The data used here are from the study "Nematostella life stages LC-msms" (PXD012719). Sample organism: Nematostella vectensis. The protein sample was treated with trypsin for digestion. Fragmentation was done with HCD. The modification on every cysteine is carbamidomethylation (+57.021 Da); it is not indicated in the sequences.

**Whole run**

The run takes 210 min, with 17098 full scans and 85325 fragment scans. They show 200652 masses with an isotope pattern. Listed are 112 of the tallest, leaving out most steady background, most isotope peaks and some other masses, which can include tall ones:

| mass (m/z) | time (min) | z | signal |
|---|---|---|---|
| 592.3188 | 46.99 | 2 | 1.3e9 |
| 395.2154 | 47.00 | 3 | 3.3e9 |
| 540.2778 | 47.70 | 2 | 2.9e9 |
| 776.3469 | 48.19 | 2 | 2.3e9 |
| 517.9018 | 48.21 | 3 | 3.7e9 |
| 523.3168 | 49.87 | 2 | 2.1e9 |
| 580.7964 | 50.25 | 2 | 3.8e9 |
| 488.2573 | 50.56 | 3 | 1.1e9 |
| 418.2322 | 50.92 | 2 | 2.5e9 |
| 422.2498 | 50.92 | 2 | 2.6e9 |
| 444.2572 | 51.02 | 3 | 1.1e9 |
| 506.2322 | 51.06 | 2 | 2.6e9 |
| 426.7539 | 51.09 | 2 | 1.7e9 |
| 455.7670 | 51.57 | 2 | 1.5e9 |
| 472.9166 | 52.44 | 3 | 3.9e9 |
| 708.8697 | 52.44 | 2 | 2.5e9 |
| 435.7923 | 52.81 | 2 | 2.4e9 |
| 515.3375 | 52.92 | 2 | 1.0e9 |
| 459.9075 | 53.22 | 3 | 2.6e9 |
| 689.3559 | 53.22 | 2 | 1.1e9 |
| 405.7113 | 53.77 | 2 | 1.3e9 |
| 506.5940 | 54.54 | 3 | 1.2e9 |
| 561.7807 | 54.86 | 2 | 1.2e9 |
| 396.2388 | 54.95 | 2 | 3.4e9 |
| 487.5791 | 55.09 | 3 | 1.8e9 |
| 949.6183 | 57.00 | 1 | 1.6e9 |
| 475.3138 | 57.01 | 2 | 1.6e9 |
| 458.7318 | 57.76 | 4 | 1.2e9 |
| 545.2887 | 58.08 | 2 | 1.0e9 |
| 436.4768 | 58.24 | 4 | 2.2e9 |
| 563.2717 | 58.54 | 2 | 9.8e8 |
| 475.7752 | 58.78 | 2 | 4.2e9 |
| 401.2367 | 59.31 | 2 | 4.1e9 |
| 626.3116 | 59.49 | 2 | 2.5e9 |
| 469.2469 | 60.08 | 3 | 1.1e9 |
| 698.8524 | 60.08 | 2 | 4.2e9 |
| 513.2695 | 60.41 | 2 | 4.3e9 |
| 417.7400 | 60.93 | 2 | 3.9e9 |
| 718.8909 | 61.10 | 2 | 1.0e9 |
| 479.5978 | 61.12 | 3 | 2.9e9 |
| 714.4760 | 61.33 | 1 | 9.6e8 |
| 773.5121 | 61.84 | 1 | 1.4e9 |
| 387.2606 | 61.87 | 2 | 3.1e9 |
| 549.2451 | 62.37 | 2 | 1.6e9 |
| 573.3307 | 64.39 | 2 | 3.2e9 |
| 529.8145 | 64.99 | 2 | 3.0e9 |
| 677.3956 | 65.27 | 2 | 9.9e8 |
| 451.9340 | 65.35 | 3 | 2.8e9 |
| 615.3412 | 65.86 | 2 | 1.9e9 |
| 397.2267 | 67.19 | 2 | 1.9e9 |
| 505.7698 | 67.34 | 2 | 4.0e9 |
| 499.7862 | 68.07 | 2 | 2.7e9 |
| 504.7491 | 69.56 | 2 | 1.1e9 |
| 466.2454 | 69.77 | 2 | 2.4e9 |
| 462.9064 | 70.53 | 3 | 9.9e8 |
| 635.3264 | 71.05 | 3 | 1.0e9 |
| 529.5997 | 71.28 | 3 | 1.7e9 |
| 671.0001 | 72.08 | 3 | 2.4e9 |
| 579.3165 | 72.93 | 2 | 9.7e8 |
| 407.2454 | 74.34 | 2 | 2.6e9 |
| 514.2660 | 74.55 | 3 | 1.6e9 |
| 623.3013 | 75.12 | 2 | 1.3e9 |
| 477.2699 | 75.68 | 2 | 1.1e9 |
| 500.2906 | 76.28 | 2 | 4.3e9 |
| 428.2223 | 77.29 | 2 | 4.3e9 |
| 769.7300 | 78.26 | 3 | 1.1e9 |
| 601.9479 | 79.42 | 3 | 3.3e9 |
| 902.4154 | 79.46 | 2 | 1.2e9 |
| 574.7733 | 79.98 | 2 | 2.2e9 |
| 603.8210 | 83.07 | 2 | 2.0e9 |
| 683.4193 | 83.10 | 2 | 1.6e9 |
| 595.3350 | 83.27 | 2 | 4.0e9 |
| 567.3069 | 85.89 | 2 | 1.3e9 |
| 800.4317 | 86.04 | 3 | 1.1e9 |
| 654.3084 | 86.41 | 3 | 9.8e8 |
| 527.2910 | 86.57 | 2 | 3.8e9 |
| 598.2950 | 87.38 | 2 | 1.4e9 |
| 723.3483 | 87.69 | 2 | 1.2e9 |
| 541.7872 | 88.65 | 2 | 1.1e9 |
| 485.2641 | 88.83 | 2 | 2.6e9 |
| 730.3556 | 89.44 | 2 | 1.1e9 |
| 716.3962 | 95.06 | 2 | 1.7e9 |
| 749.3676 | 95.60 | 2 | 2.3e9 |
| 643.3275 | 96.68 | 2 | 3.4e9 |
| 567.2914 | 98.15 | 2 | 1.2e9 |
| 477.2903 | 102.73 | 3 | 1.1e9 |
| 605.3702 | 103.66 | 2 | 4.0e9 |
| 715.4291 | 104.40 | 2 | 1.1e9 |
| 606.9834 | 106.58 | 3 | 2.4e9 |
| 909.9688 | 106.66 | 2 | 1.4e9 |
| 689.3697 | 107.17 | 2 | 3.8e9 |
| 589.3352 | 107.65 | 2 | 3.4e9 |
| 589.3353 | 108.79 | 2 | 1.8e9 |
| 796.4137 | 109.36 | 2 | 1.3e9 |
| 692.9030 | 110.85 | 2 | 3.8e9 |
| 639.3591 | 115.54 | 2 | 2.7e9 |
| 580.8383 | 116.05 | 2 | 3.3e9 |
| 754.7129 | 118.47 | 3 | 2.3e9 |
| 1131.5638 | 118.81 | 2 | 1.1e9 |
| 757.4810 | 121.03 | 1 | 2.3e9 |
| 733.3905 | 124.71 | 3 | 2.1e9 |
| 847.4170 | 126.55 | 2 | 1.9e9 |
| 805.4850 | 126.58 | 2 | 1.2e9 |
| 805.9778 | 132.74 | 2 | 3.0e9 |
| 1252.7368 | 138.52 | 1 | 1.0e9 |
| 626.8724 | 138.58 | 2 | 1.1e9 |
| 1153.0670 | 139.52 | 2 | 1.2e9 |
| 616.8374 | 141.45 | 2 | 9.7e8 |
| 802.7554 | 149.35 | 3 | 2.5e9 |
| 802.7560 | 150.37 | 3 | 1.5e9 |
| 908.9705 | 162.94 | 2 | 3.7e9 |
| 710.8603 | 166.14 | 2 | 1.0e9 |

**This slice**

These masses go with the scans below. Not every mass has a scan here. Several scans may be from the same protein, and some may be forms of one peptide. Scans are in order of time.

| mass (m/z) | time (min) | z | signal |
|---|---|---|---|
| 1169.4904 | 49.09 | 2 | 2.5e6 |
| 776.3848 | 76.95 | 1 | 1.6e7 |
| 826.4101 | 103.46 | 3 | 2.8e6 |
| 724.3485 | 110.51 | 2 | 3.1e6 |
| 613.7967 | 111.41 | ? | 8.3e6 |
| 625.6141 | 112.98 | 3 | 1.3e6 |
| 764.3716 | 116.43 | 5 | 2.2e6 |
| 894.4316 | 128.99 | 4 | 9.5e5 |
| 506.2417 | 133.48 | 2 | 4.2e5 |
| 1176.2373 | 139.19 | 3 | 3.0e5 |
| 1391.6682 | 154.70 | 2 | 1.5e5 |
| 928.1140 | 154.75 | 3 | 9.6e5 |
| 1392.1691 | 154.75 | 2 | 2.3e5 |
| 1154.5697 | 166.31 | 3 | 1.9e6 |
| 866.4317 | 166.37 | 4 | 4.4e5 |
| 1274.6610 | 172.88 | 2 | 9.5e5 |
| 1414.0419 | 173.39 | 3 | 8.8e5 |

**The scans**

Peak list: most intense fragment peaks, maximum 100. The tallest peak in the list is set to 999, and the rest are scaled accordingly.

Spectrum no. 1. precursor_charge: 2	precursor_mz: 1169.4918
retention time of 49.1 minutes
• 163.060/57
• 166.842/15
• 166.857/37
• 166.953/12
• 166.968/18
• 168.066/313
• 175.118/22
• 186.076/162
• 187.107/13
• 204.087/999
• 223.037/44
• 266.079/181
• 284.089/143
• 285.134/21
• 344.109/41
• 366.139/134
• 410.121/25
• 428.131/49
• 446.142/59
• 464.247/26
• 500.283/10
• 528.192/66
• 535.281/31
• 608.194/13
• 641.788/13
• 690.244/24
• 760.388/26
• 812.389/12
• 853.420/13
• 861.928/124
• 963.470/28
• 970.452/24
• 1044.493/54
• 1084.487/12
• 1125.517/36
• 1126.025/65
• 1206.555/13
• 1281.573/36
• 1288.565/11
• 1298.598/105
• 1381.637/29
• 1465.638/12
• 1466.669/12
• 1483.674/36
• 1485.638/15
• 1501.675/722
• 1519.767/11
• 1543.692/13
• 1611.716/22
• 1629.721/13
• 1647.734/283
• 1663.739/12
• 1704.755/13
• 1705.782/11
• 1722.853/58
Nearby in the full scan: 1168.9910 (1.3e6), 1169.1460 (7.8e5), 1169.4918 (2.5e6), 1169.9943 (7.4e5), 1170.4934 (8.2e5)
Peak labels: 168.07 -> ox HexNAc-2H2O, 175.12 -> y1+, 186.08 -> ox HexNAc-H2O, 187.11 -> a2+, 204.09 -> ox HexNAc, 366.14 -> ox HexHexNAc, 464.25 -> y4+, 528.19 -> ox Hex2HexNAc, 535.28 -> y5+, 812.39 -> y7+, 970.45 -> y9+, 1084.49 -> y10+, 1298.60 -> Y0+, 1501.68 -> Y1+, 1647.73 -> Y1+Fuc+, 1704.76 -> Y2+
Proposed peptides:
* DVN(+1038.38)GTNYASTTR via the M+1 peak: 0.90
Protein: cathepsin X (NEMVEDRAFT_v1g117697, A7SGN5)

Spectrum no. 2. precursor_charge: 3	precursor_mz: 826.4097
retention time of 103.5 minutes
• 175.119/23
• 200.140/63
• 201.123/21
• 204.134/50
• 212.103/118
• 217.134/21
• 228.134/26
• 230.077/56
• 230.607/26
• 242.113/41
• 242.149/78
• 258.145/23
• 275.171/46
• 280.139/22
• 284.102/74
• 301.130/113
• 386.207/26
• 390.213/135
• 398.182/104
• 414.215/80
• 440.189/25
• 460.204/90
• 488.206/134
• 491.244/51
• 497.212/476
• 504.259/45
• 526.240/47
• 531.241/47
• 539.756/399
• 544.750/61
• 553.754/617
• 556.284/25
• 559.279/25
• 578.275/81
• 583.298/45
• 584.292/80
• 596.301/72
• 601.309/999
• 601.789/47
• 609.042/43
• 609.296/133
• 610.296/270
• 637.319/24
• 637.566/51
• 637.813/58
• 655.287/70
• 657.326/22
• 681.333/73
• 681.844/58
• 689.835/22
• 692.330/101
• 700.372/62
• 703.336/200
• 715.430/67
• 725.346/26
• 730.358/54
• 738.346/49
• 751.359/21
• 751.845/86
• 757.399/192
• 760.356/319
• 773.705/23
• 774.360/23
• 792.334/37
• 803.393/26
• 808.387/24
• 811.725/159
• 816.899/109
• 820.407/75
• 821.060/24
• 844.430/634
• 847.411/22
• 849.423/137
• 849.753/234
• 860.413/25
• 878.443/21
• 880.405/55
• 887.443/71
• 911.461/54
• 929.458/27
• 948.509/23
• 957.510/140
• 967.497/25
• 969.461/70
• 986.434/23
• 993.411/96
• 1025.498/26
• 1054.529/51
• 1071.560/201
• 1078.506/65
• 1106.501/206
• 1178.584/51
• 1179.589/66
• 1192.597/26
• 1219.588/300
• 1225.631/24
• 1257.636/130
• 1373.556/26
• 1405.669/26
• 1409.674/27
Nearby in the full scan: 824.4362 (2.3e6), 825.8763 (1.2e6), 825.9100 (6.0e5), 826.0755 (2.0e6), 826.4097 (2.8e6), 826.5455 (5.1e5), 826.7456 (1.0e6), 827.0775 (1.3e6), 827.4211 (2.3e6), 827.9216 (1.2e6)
Peak labels: 200.14 -> internal NI-CO, 201.12 -> internal IS, 204.13 -> y2+, 212.10 -> internal PN, 228.13 -> internal NI, 242.11 -> b3+, 258.15 -> internal ISG, 301.13 -> internal WN, 390.21 -> y3+, 398.18 -> internal PNW, 414.22 -> internal LWN, 440.19 -> b8++, 488.21 -> b9-H2O++, 497.21 -> b9++, 504.26 -> y4+, 526.24 -> b5+, 544.75 -> b10-H2O++, 553.75 -> b10++, 601.31 -> y5+, 601.79 -> b11-NH3++, 610.30 -> b11++, 655.29 -> b6+, 700.37 -> y6+, 703.34 -> b12++, 751.36 -> b13-H2O++, 751.85 -> b13-NH3++, 757.40 -> y7+, 760.36 -> b13++, 792.33 -> b7+, 808.39 -> b14-NH3++, 816.90 -> b14++, 820.41 -> precursor-NH3+++, 844.43 -> y8+, 860.41 -> b15++, 880.41 -> b16-NH3++, 929.46 -> b17-H2O++, 957.51 -> y9+, 993.41 -> b9+, 1054.53 -> y10-NH3+, 1071.56 -> y10+, 1078.51 -> a10+, 1106.50 -> b10+, 1219.59 -> b11+, 1257.64 -> y11+, 1405.67 -> b12+
Proposed peptides:
* SGPFHEHSNILWNISGVPNWGK via the M+1 peak: 0.99
Protein: Serine/threonine-protein phosphatase 2A activator (NEMVEDRAFT_v1g175766, A7SZJ1)

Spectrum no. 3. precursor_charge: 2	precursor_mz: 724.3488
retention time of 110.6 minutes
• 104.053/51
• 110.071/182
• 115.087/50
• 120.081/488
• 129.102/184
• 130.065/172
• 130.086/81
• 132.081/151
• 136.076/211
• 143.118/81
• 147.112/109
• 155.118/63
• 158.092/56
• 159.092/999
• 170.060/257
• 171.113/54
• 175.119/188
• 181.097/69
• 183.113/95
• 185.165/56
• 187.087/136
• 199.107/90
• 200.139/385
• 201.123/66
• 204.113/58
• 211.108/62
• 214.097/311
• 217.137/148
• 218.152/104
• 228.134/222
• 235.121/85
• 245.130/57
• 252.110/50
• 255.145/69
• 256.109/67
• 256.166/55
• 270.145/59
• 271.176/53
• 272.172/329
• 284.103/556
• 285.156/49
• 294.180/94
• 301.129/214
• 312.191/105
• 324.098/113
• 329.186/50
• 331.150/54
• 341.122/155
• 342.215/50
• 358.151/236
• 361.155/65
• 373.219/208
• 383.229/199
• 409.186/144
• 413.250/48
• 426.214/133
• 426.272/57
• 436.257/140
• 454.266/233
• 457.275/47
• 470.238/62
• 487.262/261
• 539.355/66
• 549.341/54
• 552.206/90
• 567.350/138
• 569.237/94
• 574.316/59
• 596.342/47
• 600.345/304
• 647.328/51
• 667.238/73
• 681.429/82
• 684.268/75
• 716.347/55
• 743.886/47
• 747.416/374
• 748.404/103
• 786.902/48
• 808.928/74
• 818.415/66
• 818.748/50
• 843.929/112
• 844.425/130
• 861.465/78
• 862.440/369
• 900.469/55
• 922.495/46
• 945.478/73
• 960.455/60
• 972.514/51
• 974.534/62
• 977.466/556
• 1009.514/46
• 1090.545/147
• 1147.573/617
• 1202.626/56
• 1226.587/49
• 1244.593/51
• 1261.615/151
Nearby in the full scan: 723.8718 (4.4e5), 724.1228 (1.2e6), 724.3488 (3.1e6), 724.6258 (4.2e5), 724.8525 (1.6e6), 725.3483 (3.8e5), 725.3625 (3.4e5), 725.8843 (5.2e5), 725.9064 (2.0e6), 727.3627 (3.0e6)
Peak labels: 120.08 -> immonium F, 143.12 -> internal GL-CO, 158.09 -> y1-NH3+, 159.09 -> immonium W, 171.11 -> internal GL, 175.12 -> y1+, 181.10 -> internal TP-H2O, 199.11 -> internal TP, 200.14 -> internal LN-CO, 228.13 -> internal LN, 255.15 -> y2-NH3+, 272.17 -> y2+, 284.10 -> b2-NH3+, 285.16 -> internal NGL, 301.13 -> b2+, 341.12 -> b3-NH3+, 358.15 -> b3+, 373.22 -> y3+, 470.24 -> y4-NH3+, 487.26 -> y4+, 569.24 -> b5-NH3+, 600.35 -> y5+, 684.27 -> b6-NH3+, 747.42 -> y6+, 844.43 -> y7-H2O+, 862.44 -> y7+, 977.47 -> y8+, 1090.55 -> y9+, 1147.57 -> y10+, 1244.59 -> y11-NH3+, 1261.62 -> y11+
Proposed peptides:
* WNGLDDFLNTPR: 0.99
Protein: Carboxypeptidase (NEMVEDRAFT_v1g136284, A7SX44)

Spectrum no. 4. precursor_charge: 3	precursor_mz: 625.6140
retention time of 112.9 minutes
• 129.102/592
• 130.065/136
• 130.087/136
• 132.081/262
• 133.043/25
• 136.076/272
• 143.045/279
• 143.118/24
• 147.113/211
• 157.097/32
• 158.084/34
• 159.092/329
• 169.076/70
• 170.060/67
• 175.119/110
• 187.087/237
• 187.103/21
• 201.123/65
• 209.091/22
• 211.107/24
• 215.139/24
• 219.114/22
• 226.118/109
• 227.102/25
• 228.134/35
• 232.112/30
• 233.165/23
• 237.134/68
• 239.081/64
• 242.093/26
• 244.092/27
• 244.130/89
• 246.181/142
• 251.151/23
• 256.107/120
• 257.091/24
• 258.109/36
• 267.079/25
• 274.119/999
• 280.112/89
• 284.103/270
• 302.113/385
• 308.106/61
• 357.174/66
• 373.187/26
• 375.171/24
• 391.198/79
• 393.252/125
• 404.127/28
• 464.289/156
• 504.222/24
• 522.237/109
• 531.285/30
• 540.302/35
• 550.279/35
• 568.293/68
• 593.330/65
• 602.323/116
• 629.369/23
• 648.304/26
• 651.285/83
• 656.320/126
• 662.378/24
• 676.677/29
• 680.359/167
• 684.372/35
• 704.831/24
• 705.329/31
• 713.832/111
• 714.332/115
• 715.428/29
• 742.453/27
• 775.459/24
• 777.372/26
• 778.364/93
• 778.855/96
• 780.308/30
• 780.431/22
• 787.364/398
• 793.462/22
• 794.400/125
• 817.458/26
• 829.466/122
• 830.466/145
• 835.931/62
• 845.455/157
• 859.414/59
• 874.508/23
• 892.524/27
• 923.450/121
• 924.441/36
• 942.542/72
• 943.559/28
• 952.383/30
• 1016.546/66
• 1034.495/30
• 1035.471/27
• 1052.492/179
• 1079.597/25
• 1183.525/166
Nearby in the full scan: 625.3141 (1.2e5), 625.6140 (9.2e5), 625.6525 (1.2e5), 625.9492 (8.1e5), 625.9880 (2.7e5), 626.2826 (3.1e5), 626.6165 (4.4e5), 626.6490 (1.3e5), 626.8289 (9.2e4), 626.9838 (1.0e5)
Peak labels: 129.10 -> y1-H2O+, 130.09 -> y1-NH3+, 147.11 -> y1+, 159.09 -> immonium W, 219.11 -> internal AF, 244.09 -> internal EN, 244.13 -> internal DK, 246.18 -> y2+, 274.12 -> a2+, 284.10 -> b2-H2O+, 302.11 -> b2+, 375.17 -> internal DKM, 391.20 -> internal FDK, 393.25 -> y3+, 464.29 -> y4+, 522.24 -> internal FDKM, 593.33 -> y5+, 656.32 -> y11++, 680.36 -> y6+, 704.83 -> y12-H2O++, 705.33 -> y12-NH3++, 713.83 -> y12++, 714.33 -> y12++ 13C, 777.37 -> y7-NH3+, 778.36 -> y13-H2O++, 778.86 -> y13-NH3++, 787.36 -> y13++, 794.40 -> y7+, 923.45 -> y8+, 952.38 -> b7+, 1034.50 -> y9-H2O+, 1035.47 -> y9-NH3+, 1052.49 -> y9+, 1183.53 -> y10+
Proposed peptides:
* DWFDKMEENSEAFVK: 0.99
Protein: Serine/threonine-protein phosphatase 2A activator (NEMVEDRAFT_v1g175766, A7SZJ1)

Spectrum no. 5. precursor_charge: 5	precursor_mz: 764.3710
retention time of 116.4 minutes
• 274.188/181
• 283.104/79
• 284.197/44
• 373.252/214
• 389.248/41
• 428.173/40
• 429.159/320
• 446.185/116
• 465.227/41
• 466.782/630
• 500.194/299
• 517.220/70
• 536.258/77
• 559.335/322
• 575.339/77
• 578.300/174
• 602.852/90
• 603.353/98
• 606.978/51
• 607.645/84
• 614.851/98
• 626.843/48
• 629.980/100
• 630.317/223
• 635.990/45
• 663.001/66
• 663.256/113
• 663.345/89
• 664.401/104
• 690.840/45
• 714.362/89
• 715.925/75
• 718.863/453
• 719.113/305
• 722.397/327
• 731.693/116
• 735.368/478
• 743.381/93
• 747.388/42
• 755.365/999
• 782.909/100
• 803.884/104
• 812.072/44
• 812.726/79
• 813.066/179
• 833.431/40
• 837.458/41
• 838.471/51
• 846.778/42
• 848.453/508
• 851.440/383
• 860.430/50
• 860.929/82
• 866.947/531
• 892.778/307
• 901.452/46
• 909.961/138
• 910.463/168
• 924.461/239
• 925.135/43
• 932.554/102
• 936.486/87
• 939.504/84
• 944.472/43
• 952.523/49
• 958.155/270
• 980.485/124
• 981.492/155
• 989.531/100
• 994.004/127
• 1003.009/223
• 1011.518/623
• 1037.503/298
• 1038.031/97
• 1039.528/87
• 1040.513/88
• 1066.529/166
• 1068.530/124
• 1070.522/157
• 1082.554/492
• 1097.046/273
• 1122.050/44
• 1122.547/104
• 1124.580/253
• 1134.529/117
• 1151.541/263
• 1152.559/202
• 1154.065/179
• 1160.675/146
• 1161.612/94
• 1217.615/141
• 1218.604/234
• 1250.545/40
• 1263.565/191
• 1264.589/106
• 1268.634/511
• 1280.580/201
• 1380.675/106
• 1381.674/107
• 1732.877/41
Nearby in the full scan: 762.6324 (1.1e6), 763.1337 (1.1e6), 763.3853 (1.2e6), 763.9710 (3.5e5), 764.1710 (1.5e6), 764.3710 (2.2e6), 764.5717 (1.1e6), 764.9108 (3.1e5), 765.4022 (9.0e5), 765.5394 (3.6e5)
Peak labels: 274.19 -> y2+, 373.25 -> y3+, 465.23 -> b8++, 536.26 -> b14+++, 559.34 -> y4+, 606.98 -> b16+++, 635.99 -> b17+++, 714.36 -> b6+, 722.40 -> y5+, 731.69 -> b20+++, 803.88 -> b14++, 812.73 -> b22+++, 813.07 -> b22+++ 13C, 833.43 -> y6-H2O+, 851.44 -> y6+, 860.43 -> b15++, 860.93 -> b15++ 13C, 901.45 -> y23+++, 909.96 -> b16++, 910.46 -> b16++ 13C, 944.47 -> b17-H2O++, 980.49 -> y7+, 981.49 -> y7+ 13C, 994.00 -> b18-H2O++, 1003.01 -> b18++, 1037.50 -> y8+, 1068.53 -> b19++, 1097.05 -> b20++, 1134.53 -> y9-NH3+, 1151.54 -> y9+, 1218.60 -> b22++, 1263.57 -> y10-NH3+, 1280.58 -> y10+, 1380.68 -> b25-H2O++
Proposed peptides:
* GVYKEHNTSPEINHIVSVMGWGVENGEEYWVVR via the M+3 peak: 0.98
Protein: cathepsin X (NEMVEDRAFT_v1g117697, A7SGN5)

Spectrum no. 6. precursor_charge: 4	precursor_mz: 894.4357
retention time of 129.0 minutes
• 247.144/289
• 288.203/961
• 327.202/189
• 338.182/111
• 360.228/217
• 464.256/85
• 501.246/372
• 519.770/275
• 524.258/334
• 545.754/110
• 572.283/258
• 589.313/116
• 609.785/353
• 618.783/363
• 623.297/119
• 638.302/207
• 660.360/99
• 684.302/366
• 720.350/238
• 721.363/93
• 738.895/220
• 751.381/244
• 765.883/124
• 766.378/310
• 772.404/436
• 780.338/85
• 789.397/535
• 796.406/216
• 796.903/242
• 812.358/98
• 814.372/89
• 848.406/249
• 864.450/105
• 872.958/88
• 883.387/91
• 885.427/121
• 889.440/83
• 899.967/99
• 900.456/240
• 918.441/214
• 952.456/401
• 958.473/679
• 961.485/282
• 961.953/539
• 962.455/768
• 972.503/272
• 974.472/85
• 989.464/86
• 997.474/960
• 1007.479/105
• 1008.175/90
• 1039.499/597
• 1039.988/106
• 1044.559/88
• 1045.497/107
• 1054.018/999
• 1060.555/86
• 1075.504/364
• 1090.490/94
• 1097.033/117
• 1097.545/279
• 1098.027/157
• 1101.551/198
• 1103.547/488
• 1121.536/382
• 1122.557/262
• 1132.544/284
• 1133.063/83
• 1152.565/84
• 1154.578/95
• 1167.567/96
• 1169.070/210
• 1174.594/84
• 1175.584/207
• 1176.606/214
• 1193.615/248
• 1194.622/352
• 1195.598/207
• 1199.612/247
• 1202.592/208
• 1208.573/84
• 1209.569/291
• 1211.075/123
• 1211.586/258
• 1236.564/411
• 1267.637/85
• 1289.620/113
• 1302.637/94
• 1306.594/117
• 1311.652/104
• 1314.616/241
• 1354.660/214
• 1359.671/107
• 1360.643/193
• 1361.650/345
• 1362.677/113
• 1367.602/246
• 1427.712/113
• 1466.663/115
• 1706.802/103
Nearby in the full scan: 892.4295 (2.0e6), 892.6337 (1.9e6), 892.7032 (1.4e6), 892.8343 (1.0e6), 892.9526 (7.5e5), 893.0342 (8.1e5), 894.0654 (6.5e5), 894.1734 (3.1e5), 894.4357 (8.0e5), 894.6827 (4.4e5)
Peak labels: 288.20 -> y2+, 545.75 -> b10-H2O++, 572.28 -> y4-NH3+, 589.31 -> y4+, 609.79 -> b11-H2O++, 618.78 -> b11++, 623.30 -> b5+, 684.30 -> b12++, 720.35 -> b6+, 738.90 -> y11++, 796.41 -> y12++, 796.90 -> y12++ 13C, 848.41 -> y6+, 889.44 -> precursor-H2O++++, 918.44 -> y14++, 961.49 -> y7+, 961.95 -> y15++, 962.46 -> y15++ 13C, 997.47 -> y16++, 1045.50 -> y17-NH3++, 1054.02 -> y17++, 1060.56 -> y8+, 1090.49 -> b10-H2O+, 1103.55 -> y18++, 1169.07 -> y19++, 1208.57 -> a11+, 1209.57 -> a11+ 13C, 1236.56 -> b11+, 1306.59 -> b23++, 1360.64 -> y23-H2O++, 1367.60 -> b12+, 1466.66 -> b13+, 1706.80 -> y13+
Proposed peptides:
* AVEWHPDTATQMVIASEDDRYPVLQMWDLR via the M+2 peak: 0.99
Protein: Protein transport protein Sec31A (NEMVEDRAFT_v1g100359, A7S107)

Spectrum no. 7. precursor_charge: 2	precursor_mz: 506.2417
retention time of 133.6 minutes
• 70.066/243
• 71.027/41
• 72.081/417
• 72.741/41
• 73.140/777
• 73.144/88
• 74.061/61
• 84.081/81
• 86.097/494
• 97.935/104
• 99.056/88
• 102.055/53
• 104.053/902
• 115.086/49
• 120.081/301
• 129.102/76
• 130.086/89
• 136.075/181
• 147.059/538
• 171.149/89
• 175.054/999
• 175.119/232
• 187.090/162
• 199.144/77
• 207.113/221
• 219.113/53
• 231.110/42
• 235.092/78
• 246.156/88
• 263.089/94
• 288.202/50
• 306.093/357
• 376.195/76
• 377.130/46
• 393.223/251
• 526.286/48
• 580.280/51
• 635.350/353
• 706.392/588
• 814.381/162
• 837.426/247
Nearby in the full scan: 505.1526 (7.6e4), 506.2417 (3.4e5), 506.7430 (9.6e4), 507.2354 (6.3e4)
Peak labels: 86.10 -> immonium L/I, 102.06 -> immonium E, 104.05 -> immonium M, 120.08 -> immonium F, 147.06 -> a1+, 175.05 -> b1+, 175.12 -> y1+, 219.11 -> internal FA, 246.16 -> y2+, 306.09 -> b2+, 376.20 -> y3-NH3+, 377.13 -> b3+, 393.22 -> y3+, 635.35 -> y5+, 706.39 -> y6+, 837.43 -> y7+
Proposed peptides:
* (+43.01)-MMAEIFAR: 0.90
Protein: cathepsin X (NEMVEDRAFT_v1g117697, A7SGN5)

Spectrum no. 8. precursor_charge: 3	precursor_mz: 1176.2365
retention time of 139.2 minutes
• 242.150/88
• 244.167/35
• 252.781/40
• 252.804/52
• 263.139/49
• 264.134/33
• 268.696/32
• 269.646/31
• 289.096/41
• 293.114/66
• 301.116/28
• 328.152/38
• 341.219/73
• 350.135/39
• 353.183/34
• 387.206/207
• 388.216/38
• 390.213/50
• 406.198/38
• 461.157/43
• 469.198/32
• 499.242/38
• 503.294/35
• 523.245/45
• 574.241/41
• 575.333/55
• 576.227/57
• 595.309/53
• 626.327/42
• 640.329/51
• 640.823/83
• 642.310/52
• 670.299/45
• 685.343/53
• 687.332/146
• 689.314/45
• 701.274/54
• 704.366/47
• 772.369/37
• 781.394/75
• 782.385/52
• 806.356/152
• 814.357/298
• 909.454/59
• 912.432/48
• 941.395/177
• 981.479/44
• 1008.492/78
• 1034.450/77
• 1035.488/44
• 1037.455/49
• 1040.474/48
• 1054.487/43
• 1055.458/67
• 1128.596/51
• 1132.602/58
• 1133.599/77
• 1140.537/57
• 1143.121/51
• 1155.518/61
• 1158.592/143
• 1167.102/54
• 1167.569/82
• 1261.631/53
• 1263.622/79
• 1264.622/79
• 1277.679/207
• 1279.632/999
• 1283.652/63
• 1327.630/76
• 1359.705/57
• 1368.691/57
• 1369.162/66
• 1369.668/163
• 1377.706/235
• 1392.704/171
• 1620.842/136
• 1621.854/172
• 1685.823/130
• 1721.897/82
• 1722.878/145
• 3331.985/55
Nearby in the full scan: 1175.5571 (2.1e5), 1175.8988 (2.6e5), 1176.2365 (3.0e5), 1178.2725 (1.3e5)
Peak labels: 301.12 -> internal GNE, 350.14 -> internal SFD, 387.21 -> b3+, 406.20 -> internal YEL, 595.31 -> y5+, 640.33 -> y11++, 670.30 -> b5-NH3+, 687.33 -> b5+, 781.39 -> y6+, 909.45 -> y7+, 1155.52 -> b9+, 1261.63 -> y11-H2O+, 1279.63 -> y11+, 1327.63 -> b11+, 1392.70 -> y12+
Proposed peptides:
* ILCWNPNEQTAGNEIVYELPTTAQWSFDVK via the M+3 peak: 0.90
Protein: Protein transport protein Sec31A (NEMVEDRAFT_v1g100359, A7S107)

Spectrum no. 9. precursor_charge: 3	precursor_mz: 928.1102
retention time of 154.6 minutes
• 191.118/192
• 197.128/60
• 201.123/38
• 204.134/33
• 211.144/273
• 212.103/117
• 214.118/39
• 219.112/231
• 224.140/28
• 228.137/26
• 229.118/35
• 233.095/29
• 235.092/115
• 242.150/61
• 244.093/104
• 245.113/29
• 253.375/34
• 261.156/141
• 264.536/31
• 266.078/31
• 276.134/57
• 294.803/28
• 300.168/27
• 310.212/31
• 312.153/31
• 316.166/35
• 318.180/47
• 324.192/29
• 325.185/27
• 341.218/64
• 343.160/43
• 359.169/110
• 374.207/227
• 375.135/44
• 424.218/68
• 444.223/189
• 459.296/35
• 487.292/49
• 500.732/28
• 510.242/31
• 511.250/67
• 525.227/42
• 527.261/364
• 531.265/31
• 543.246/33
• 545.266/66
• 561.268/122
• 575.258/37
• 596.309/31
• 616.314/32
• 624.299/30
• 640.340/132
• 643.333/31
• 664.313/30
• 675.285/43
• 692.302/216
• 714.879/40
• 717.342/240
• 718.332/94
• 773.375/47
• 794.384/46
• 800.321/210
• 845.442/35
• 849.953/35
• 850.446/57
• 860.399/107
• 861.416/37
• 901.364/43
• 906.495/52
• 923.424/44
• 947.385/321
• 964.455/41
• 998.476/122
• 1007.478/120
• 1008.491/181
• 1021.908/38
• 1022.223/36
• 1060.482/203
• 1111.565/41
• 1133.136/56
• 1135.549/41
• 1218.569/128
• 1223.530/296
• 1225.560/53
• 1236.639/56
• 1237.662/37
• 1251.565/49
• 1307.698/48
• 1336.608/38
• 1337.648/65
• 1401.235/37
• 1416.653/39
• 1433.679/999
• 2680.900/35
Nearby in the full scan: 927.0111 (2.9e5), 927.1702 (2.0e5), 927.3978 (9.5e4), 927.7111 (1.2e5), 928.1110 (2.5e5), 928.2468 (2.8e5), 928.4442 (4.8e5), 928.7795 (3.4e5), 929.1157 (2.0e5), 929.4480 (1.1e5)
Peak labels: 191.12 -> a2+, 204.13 -> y2+, 211.14 -> internal IP, 214.12 -> internal VN, 219.11 -> b2+, 244.09 -> internal NE, 261.16 -> y3+, 276.13 -> internal FQ, 300.17 -> b3-H2O+, 316.17 -> internal PAF, 318.18 -> b3+, 343.16 -> internal VNE, 374.21 -> internal PLY, 375.14 -> internal NEM, 424.22 -> y4+, 444.22 -> internal PAFQ, 487.29 -> internal IPLY, 511.25 -> y5+, 543.25 -> b5-H2O+, 561.27 -> b5+, 664.31 -> a6+, 675.29 -> b6-NH3+, 692.30 -> b6+, 717.34 -> y12++, 794.38 -> internal PLYIFC, 800.32 -> y7+, 860.40 -> b8+, 947.39 -> y8+, 1007.48 -> b9+, 1060.48 -> y9+, 1218.57 -> b11-H2O+, 1223.53 -> y10+, 1336.61 -> y11+, 1416.65 -> y12-NH3+, 1433.68 -> y12+
Proposed peptides:
* AFVNEMPAFQTIPLYIFCESYGGK: 0.99
Protein: Carboxypeptidase (NEMVEDRAFT_v1g136284, A7SX44)

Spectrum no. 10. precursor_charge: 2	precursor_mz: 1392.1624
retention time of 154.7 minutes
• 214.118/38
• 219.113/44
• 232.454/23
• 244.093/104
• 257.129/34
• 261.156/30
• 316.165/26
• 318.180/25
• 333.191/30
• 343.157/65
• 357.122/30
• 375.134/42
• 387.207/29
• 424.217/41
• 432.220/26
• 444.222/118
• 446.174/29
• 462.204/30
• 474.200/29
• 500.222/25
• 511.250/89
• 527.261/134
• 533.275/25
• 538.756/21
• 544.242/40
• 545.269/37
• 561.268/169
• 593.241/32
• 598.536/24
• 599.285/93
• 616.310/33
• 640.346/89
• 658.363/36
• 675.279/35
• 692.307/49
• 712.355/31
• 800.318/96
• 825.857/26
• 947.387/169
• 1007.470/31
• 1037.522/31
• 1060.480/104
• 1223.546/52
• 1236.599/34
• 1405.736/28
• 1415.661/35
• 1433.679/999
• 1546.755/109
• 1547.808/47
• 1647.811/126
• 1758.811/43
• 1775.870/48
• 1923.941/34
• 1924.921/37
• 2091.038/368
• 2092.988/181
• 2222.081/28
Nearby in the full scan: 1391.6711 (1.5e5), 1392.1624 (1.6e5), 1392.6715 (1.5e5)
Peak labels: 214.12 -> internal VN, 219.11 -> b2+, 244.09 -> internal NE, 261.16 -> y3+, 316.17 -> internal PAF, 318.18 -> b3+, 357.12 -> internal NEM-H2O, 375.13 -> internal NEM, 424.22 -> y4+, 432.22 -> b4+, 444.22 -> internal PAFQ, 474.20 -> internal VNEM, 511.25 -> y5+, 533.28 -> a5+, 544.24 -> b5-NH3+, 545.27 -> internal PAFQT, 561.27 -> b5+, 675.28 -> b6-NH3+, 692.31 -> b6+, 800.32 -> y7+, 947.39 -> y8+, 1007.47 -> b9+, 1037.52 -> y18-NH3++, 1060.48 -> y9+, 1223.55 -> y10+, 1415.66 -> y12-H2O+, 1433.68 -> y12+, 1546.76 -> y13+, 1647.81 -> y14+, 1758.81 -> y15-NH3+, 1775.87 -> y15+, 2091.04 -> y18+, 2222.08 -> y19+
Proposed peptides:
* AFVNEMPAFQTIPLYIFCESYGGK via the M+1 peak: 0.99
Protein: Carboxypeptidase (NEMVEDRAFT_v1g136284, A7SX44)

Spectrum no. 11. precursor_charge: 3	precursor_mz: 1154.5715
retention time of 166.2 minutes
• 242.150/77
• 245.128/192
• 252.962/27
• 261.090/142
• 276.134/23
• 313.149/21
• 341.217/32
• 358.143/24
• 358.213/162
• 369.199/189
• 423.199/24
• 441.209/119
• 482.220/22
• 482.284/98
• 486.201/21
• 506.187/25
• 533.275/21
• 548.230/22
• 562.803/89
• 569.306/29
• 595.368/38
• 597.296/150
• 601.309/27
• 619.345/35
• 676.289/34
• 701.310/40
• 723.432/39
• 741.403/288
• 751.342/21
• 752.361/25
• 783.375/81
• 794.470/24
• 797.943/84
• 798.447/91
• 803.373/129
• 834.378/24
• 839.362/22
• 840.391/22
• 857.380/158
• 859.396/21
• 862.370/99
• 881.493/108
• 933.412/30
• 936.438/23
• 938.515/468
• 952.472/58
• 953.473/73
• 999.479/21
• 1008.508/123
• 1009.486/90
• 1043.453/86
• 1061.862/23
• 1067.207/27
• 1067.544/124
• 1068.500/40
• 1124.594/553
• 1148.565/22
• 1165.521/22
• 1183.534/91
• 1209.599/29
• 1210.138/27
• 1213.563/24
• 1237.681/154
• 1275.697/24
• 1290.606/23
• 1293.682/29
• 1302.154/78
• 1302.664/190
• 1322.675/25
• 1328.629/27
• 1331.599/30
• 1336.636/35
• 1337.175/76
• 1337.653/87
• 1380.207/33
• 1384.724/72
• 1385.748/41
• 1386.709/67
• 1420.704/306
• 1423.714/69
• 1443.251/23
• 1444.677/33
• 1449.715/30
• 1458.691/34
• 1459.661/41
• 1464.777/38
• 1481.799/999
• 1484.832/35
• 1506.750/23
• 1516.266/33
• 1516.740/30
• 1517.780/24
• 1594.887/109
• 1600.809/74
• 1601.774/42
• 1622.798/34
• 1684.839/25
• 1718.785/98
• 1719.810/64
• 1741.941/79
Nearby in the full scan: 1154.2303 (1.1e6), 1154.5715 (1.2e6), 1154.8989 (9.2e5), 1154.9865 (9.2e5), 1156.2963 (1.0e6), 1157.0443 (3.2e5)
Peak labels: 242.15 -> internal QL, 245.13 -> internal PF, 261.09 -> b2+, 276.13 -> internal FQ, 313.15 -> internal PAGS, 358.14 -> b3+, 358.21 -> internal FLP, 369.20 -> y3+, 423.20 -> internal FQF, 441.21 -> internal PAGSQ, 482.28 -> y4+, 486.20 -> b5+, 506.19 -> internal DDFQ, 562.80 -> y10++, 595.37 -> y5+, 601.31 -> internal PFIWG, 619.35 -> y11++, 723.43 -> y6+, 741.40 -> y13++, 794.47 -> y7+, 797.94 -> y14++, 798.45 -> y14++ 13C, 839.36 -> b9-H2O+, 857.38 -> b9+, 881.49 -> y8+, 938.52 -> y9+, 1043.45 -> b10+, 1067.21 -> y29+++, 1067.54 -> y29+++ 13C, 1124.59 -> y10+, 1213.56 -> b12+, 1237.68 -> y11+, 1302.15 -> y22++, 1302.66 -> y22++ 13C, 1380.21 -> y24++, 1464.78 -> y13-NH3+, 1481.80 -> y13+, 1516.27 -> y27++, 1594.89 -> y14+, 1741.94 -> y15+
Proposed peptides:
* MEPAGSQGVWGLDDFQFLPFIWGSAQLIGHR via the M+2 peak: 0.99
Protein: Serine/threonine-protein phosphatase 2A activator (NEMVEDRAFT_v1g175766, A7SZJ1)

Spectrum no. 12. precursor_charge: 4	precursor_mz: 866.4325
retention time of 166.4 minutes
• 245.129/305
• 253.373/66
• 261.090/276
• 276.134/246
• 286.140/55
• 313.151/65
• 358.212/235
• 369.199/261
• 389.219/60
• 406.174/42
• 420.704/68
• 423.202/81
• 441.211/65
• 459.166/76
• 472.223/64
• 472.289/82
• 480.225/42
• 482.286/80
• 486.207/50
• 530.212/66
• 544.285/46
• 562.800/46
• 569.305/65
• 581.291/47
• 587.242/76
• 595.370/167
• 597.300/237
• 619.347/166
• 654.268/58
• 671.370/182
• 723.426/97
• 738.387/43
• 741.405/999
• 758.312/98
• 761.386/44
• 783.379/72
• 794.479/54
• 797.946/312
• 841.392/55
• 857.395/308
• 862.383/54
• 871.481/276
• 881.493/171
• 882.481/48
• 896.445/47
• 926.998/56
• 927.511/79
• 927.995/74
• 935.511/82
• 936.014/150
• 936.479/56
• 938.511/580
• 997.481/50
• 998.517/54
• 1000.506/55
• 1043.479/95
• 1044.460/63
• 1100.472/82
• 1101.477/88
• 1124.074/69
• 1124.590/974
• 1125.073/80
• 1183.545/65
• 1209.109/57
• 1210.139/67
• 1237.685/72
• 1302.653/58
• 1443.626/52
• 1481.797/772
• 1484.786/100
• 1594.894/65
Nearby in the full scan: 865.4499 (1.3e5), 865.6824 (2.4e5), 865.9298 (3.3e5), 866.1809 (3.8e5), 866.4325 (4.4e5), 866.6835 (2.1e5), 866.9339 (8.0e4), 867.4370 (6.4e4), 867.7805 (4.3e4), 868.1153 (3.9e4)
Peak labels: 245.13 -> internal PF, 261.09 -> b2+, 276.13 -> internal FQ, 286.14 -> internal GLD, 313.15 -> internal PAGS, 358.21 -> internal FLP, 369.20 -> y3+, 389.22 -> y7-NH3++, 423.20 -> internal FQF, 441.21 -> internal PAGSQ, 482.29 -> y4+, 486.21 -> b5+, 562.80 -> y10++, 595.37 -> y5+, 619.35 -> y11++, 723.43 -> y6+, 741.41 -> y13++, 758.31 -> b8+, 794.48 -> y7+, 797.95 -> y14++, 857.40 -> b9+, 871.48 -> y15++, 881.49 -> y8+, 927.00 -> y16-NH3++, 935.51 -> y16++, 936.01 -> y16++ 13C, 938.51 -> y9+, 1043.48 -> b10+, 1100.47 -> b11+, 1101.48 -> b11+ 13C, 1124.07 -> y19++, 1124.59 -> y10+, 1209.11 -> y21++, 1237.69 -> y11+, 1443.63 -> b14+, 1481.80 -> y13+, 1594.89 -> y14+
Proposed peptides:
* MEPAGSQGVWGLDDFQFLPFIWGSAQLIGHR via the M+3 peak: 0.99
Protein: Serine/threonine-protein phosphatase 2A activator (NEMVEDRAFT_v1g175766, A7SZJ1)

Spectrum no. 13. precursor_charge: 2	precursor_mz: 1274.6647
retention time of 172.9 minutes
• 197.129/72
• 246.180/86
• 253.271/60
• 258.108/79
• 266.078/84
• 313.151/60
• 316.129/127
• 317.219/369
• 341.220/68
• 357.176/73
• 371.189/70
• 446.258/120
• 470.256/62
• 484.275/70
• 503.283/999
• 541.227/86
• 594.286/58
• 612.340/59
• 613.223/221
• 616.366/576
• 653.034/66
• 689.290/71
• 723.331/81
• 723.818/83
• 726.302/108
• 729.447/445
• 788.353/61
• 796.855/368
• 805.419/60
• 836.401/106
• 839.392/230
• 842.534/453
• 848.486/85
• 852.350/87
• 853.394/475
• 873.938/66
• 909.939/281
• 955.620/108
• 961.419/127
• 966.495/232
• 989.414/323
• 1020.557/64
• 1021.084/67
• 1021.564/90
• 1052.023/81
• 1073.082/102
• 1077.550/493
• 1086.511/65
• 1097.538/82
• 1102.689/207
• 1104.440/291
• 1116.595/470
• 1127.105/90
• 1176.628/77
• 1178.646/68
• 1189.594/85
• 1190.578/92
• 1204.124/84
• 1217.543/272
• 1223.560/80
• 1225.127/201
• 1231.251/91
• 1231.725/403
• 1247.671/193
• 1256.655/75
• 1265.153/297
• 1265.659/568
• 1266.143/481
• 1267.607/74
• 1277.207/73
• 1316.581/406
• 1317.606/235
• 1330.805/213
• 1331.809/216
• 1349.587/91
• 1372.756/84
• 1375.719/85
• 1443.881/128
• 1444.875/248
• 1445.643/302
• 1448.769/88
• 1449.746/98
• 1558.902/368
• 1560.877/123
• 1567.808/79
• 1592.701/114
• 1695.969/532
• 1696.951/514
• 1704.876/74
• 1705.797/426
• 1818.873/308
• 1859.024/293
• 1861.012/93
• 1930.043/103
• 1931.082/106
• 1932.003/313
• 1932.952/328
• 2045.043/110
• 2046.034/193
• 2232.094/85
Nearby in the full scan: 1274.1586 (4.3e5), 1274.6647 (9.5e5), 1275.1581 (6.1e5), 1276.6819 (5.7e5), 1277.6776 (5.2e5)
Peak labels: 246.18 -> y2+, 258.11 -> internal GEA, 316.13 -> b2+, 317.22 -> y3+, 357.18 -> internal GEAV, 446.26 -> y4+, 503.28 -> y5+, 616.37 -> y6+, 689.29 -> b6+, 723.33 -> b12++, 729.45 -> y7+, 788.35 -> b13-NH3++, 796.86 -> b13++, 842.53 -> y8+, 848.49 -> y15++, 852.35 -> b7+, 853.39 -> b14++, 909.94 -> b15++, 955.62 -> y9+, 961.42 -> a8+, 966.50 -> b16++, 989.41 -> b8+, 1020.56 -> y18-H2O++, 1073.08 -> y19++, 1102.69 -> y10+, 1104.44 -> b9+, 1116.60 -> y20++, 1231.73 -> y11+, 1265.15 -> precursor-H2O++, 1265.66 -> precursor-NH3++, 1316.58 -> b11+, 1330.81 -> y12+, 1331.81 -> y12+ 13C, 1443.88 -> y13+, 1444.88 -> y13+ 13C, 1445.64 -> b12+, 1558.90 -> y14+, 1592.70 -> b13+, 1695.97 -> y15+, 1705.80 -> b14+, 1818.87 -> b15+, 1859.02 -> y16+, 1930.04 -> y17+, 2045.04 -> b17+, 2046.03 -> b17+ 13C
Proposed peptides:
* WESSQAYHDLVEFILLLGEAVK via the M+1 peak: 0.99
Protein: Serine/threonine-protein phosphatase 2A activator (NEMVEDRAFT_v1g175766, A7SZJ1)

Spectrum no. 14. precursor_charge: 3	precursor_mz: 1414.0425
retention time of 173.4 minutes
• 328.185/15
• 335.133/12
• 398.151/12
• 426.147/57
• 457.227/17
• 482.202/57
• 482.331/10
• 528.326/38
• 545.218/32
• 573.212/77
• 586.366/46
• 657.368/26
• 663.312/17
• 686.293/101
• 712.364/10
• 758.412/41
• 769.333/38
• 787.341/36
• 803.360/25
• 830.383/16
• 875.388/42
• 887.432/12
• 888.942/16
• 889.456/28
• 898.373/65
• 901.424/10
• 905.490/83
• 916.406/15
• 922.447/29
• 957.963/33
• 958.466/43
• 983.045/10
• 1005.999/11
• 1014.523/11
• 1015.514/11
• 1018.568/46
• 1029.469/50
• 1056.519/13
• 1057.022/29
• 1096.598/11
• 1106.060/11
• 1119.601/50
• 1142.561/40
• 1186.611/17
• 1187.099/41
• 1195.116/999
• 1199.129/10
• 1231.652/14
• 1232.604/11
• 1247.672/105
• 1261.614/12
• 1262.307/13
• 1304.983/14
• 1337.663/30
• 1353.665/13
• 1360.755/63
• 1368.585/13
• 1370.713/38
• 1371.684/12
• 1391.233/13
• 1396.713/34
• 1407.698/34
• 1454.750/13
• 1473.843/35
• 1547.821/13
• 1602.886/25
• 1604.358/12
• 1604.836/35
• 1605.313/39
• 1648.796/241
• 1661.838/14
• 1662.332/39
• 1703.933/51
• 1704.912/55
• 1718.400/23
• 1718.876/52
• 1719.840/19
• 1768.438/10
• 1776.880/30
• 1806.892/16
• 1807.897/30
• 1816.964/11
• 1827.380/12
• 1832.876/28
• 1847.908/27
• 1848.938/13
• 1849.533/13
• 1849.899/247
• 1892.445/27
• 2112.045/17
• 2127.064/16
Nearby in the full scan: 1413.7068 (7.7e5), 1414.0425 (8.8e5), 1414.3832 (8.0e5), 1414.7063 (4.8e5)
Peak labels: 328.19 -> b3+, 457.23 -> b4+, 586.37 -> y5+, 686.29 -> b6-H2O+, 803.36 -> b7+, 830.38 -> b14++, 888.94 -> y15++, 922.45 -> b16++, 957.96 -> b17++, 958.47 -> b17++ 13C, 1006.00 -> y17++, 1014.52 -> b18++, 1056.52 -> y18++, 1057.02 -> y18++ 13C, 1106.06 -> y19++, 1187.10 -> b21-H2O++, 1407.70 -> precursor-NH3+++, 1648.80 -> y14+, 1661.84 -> y29++, 1662.33 -> y29++ 13C, 1718.40 -> y30++, 1776.88 -> y15+, 1847.91 -> y16+, 2112.05 -> y18+, 2127.06 -> b19+
Proposed peptides:
* DIVESCVLDNWKEALAALVTYAKPEEFTALCDLLGQR via the M+2 peak: 0.85
* another sequence or form: 0.15
Protein: Protein transport protein Sec31A (NEMVEDRAFT_v1g100359, A7S107)

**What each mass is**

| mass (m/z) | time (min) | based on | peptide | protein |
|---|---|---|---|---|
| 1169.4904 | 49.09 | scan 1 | DVN(+1038.38)GTNYASTTR via the M+1 peak | cathepsin X (A7SGN5) |
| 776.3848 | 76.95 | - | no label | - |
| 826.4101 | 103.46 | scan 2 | SGPFHEHSNILWNISGVPNWGK via the M+1 peak | Serine/threonine-protein phosphatase 2A activator (A7SZJ1) |
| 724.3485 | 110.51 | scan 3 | WNGLDDFLNTPR | Carboxypeptidase (A7SX44) |
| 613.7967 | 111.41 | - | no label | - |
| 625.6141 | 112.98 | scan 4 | DWFDKMEENSEAFVK | Serine/threonine-protein phosphatase 2A activator (A7SZJ1) |
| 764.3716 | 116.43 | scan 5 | GVYKEHNTSPEINHIVSVMGWGVENGEEYWVVR via the M+3 peak | cathepsin X (A7SGN5) |
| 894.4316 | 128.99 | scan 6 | AVEWHPDTATQMVIASEDDRYPVLQMWDLR via the M+2 peak | Protein transport protein Sec31A (A7S107) |
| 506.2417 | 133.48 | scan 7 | (+43.01)-MMAEIFAR | cathepsin X (A7SGN5) |
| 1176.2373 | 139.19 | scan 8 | ILCWNPNEQTAGNEIVYELPTTAQWSFDVK via the M+3 peak | Protein transport protein Sec31A (A7S107) |
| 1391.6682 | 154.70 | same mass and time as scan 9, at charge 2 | AFVNEMPAFQTIPLYIFCESYGGK | Carboxypeptidase (A7SX44) |
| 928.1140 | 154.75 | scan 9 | AFVNEMPAFQTIPLYIFCESYGGK | Carboxypeptidase (A7SX44) |
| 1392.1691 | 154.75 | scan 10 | AFVNEMPAFQTIPLYIFCESYGGK via the M+1 peak | Carboxypeptidase (A7SX44) |
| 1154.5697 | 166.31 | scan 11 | MEPAGSQGVWGLDDFQFLPFIWGSAQLIGHR via the M+2 peak | Serine/threonine-protein phosphatase 2A activator (A7SZJ1) |
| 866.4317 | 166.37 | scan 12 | MEPAGSQGVWGLDDFQFLPFIWGSAQLIGHR via the M+3 peak | Serine/threonine-protein phosphatase 2A activator (A7SZJ1) |
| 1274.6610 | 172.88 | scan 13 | WESSQAYHDLVEFILLLGEAVK via the M+1 peak | Serine/threonine-protein phosphatase 2A activator (A7SZJ1) |
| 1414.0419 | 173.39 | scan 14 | DIVESCVLDNWKEALAALVTYAKPEEFTALCDLLGQR via the M+2 peak | Protein transport protein Sec31A (A7S107) |

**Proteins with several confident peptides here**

- Scans 1, 5 and 7: 3 peptides of cathepsin X (NEMVEDRAFT_v1g117697, A7SGN5). These scans cover residues 19-30, 151-158 and 177-209 of its 252 residues.
- Scans 2, 4, 11, 12 and 13: 4 peptides of Serine/threonine-protein phosphatase 2A activator (NEMVEDRAFT_v1g175766, A7SZJ1). These scans cover residues 29-50, 97-111, 191-221 and 255-276 of its 301 residues.
- Scans 3, 9 and 10: 2 peptides of Carboxypeptidase (NEMVEDRAFT_v1g136284, A7SX44). These scans cover residues 111-134 and 348-359 of its 414 residues.
- Scans 6, 8 and 14: 3 peptides of Protein transport protein Sec31A (NEMVEDRAFT_v1g100359, A7S107). These scans cover residues 219-248, 286-315 and 640-676 of its 1219 residues.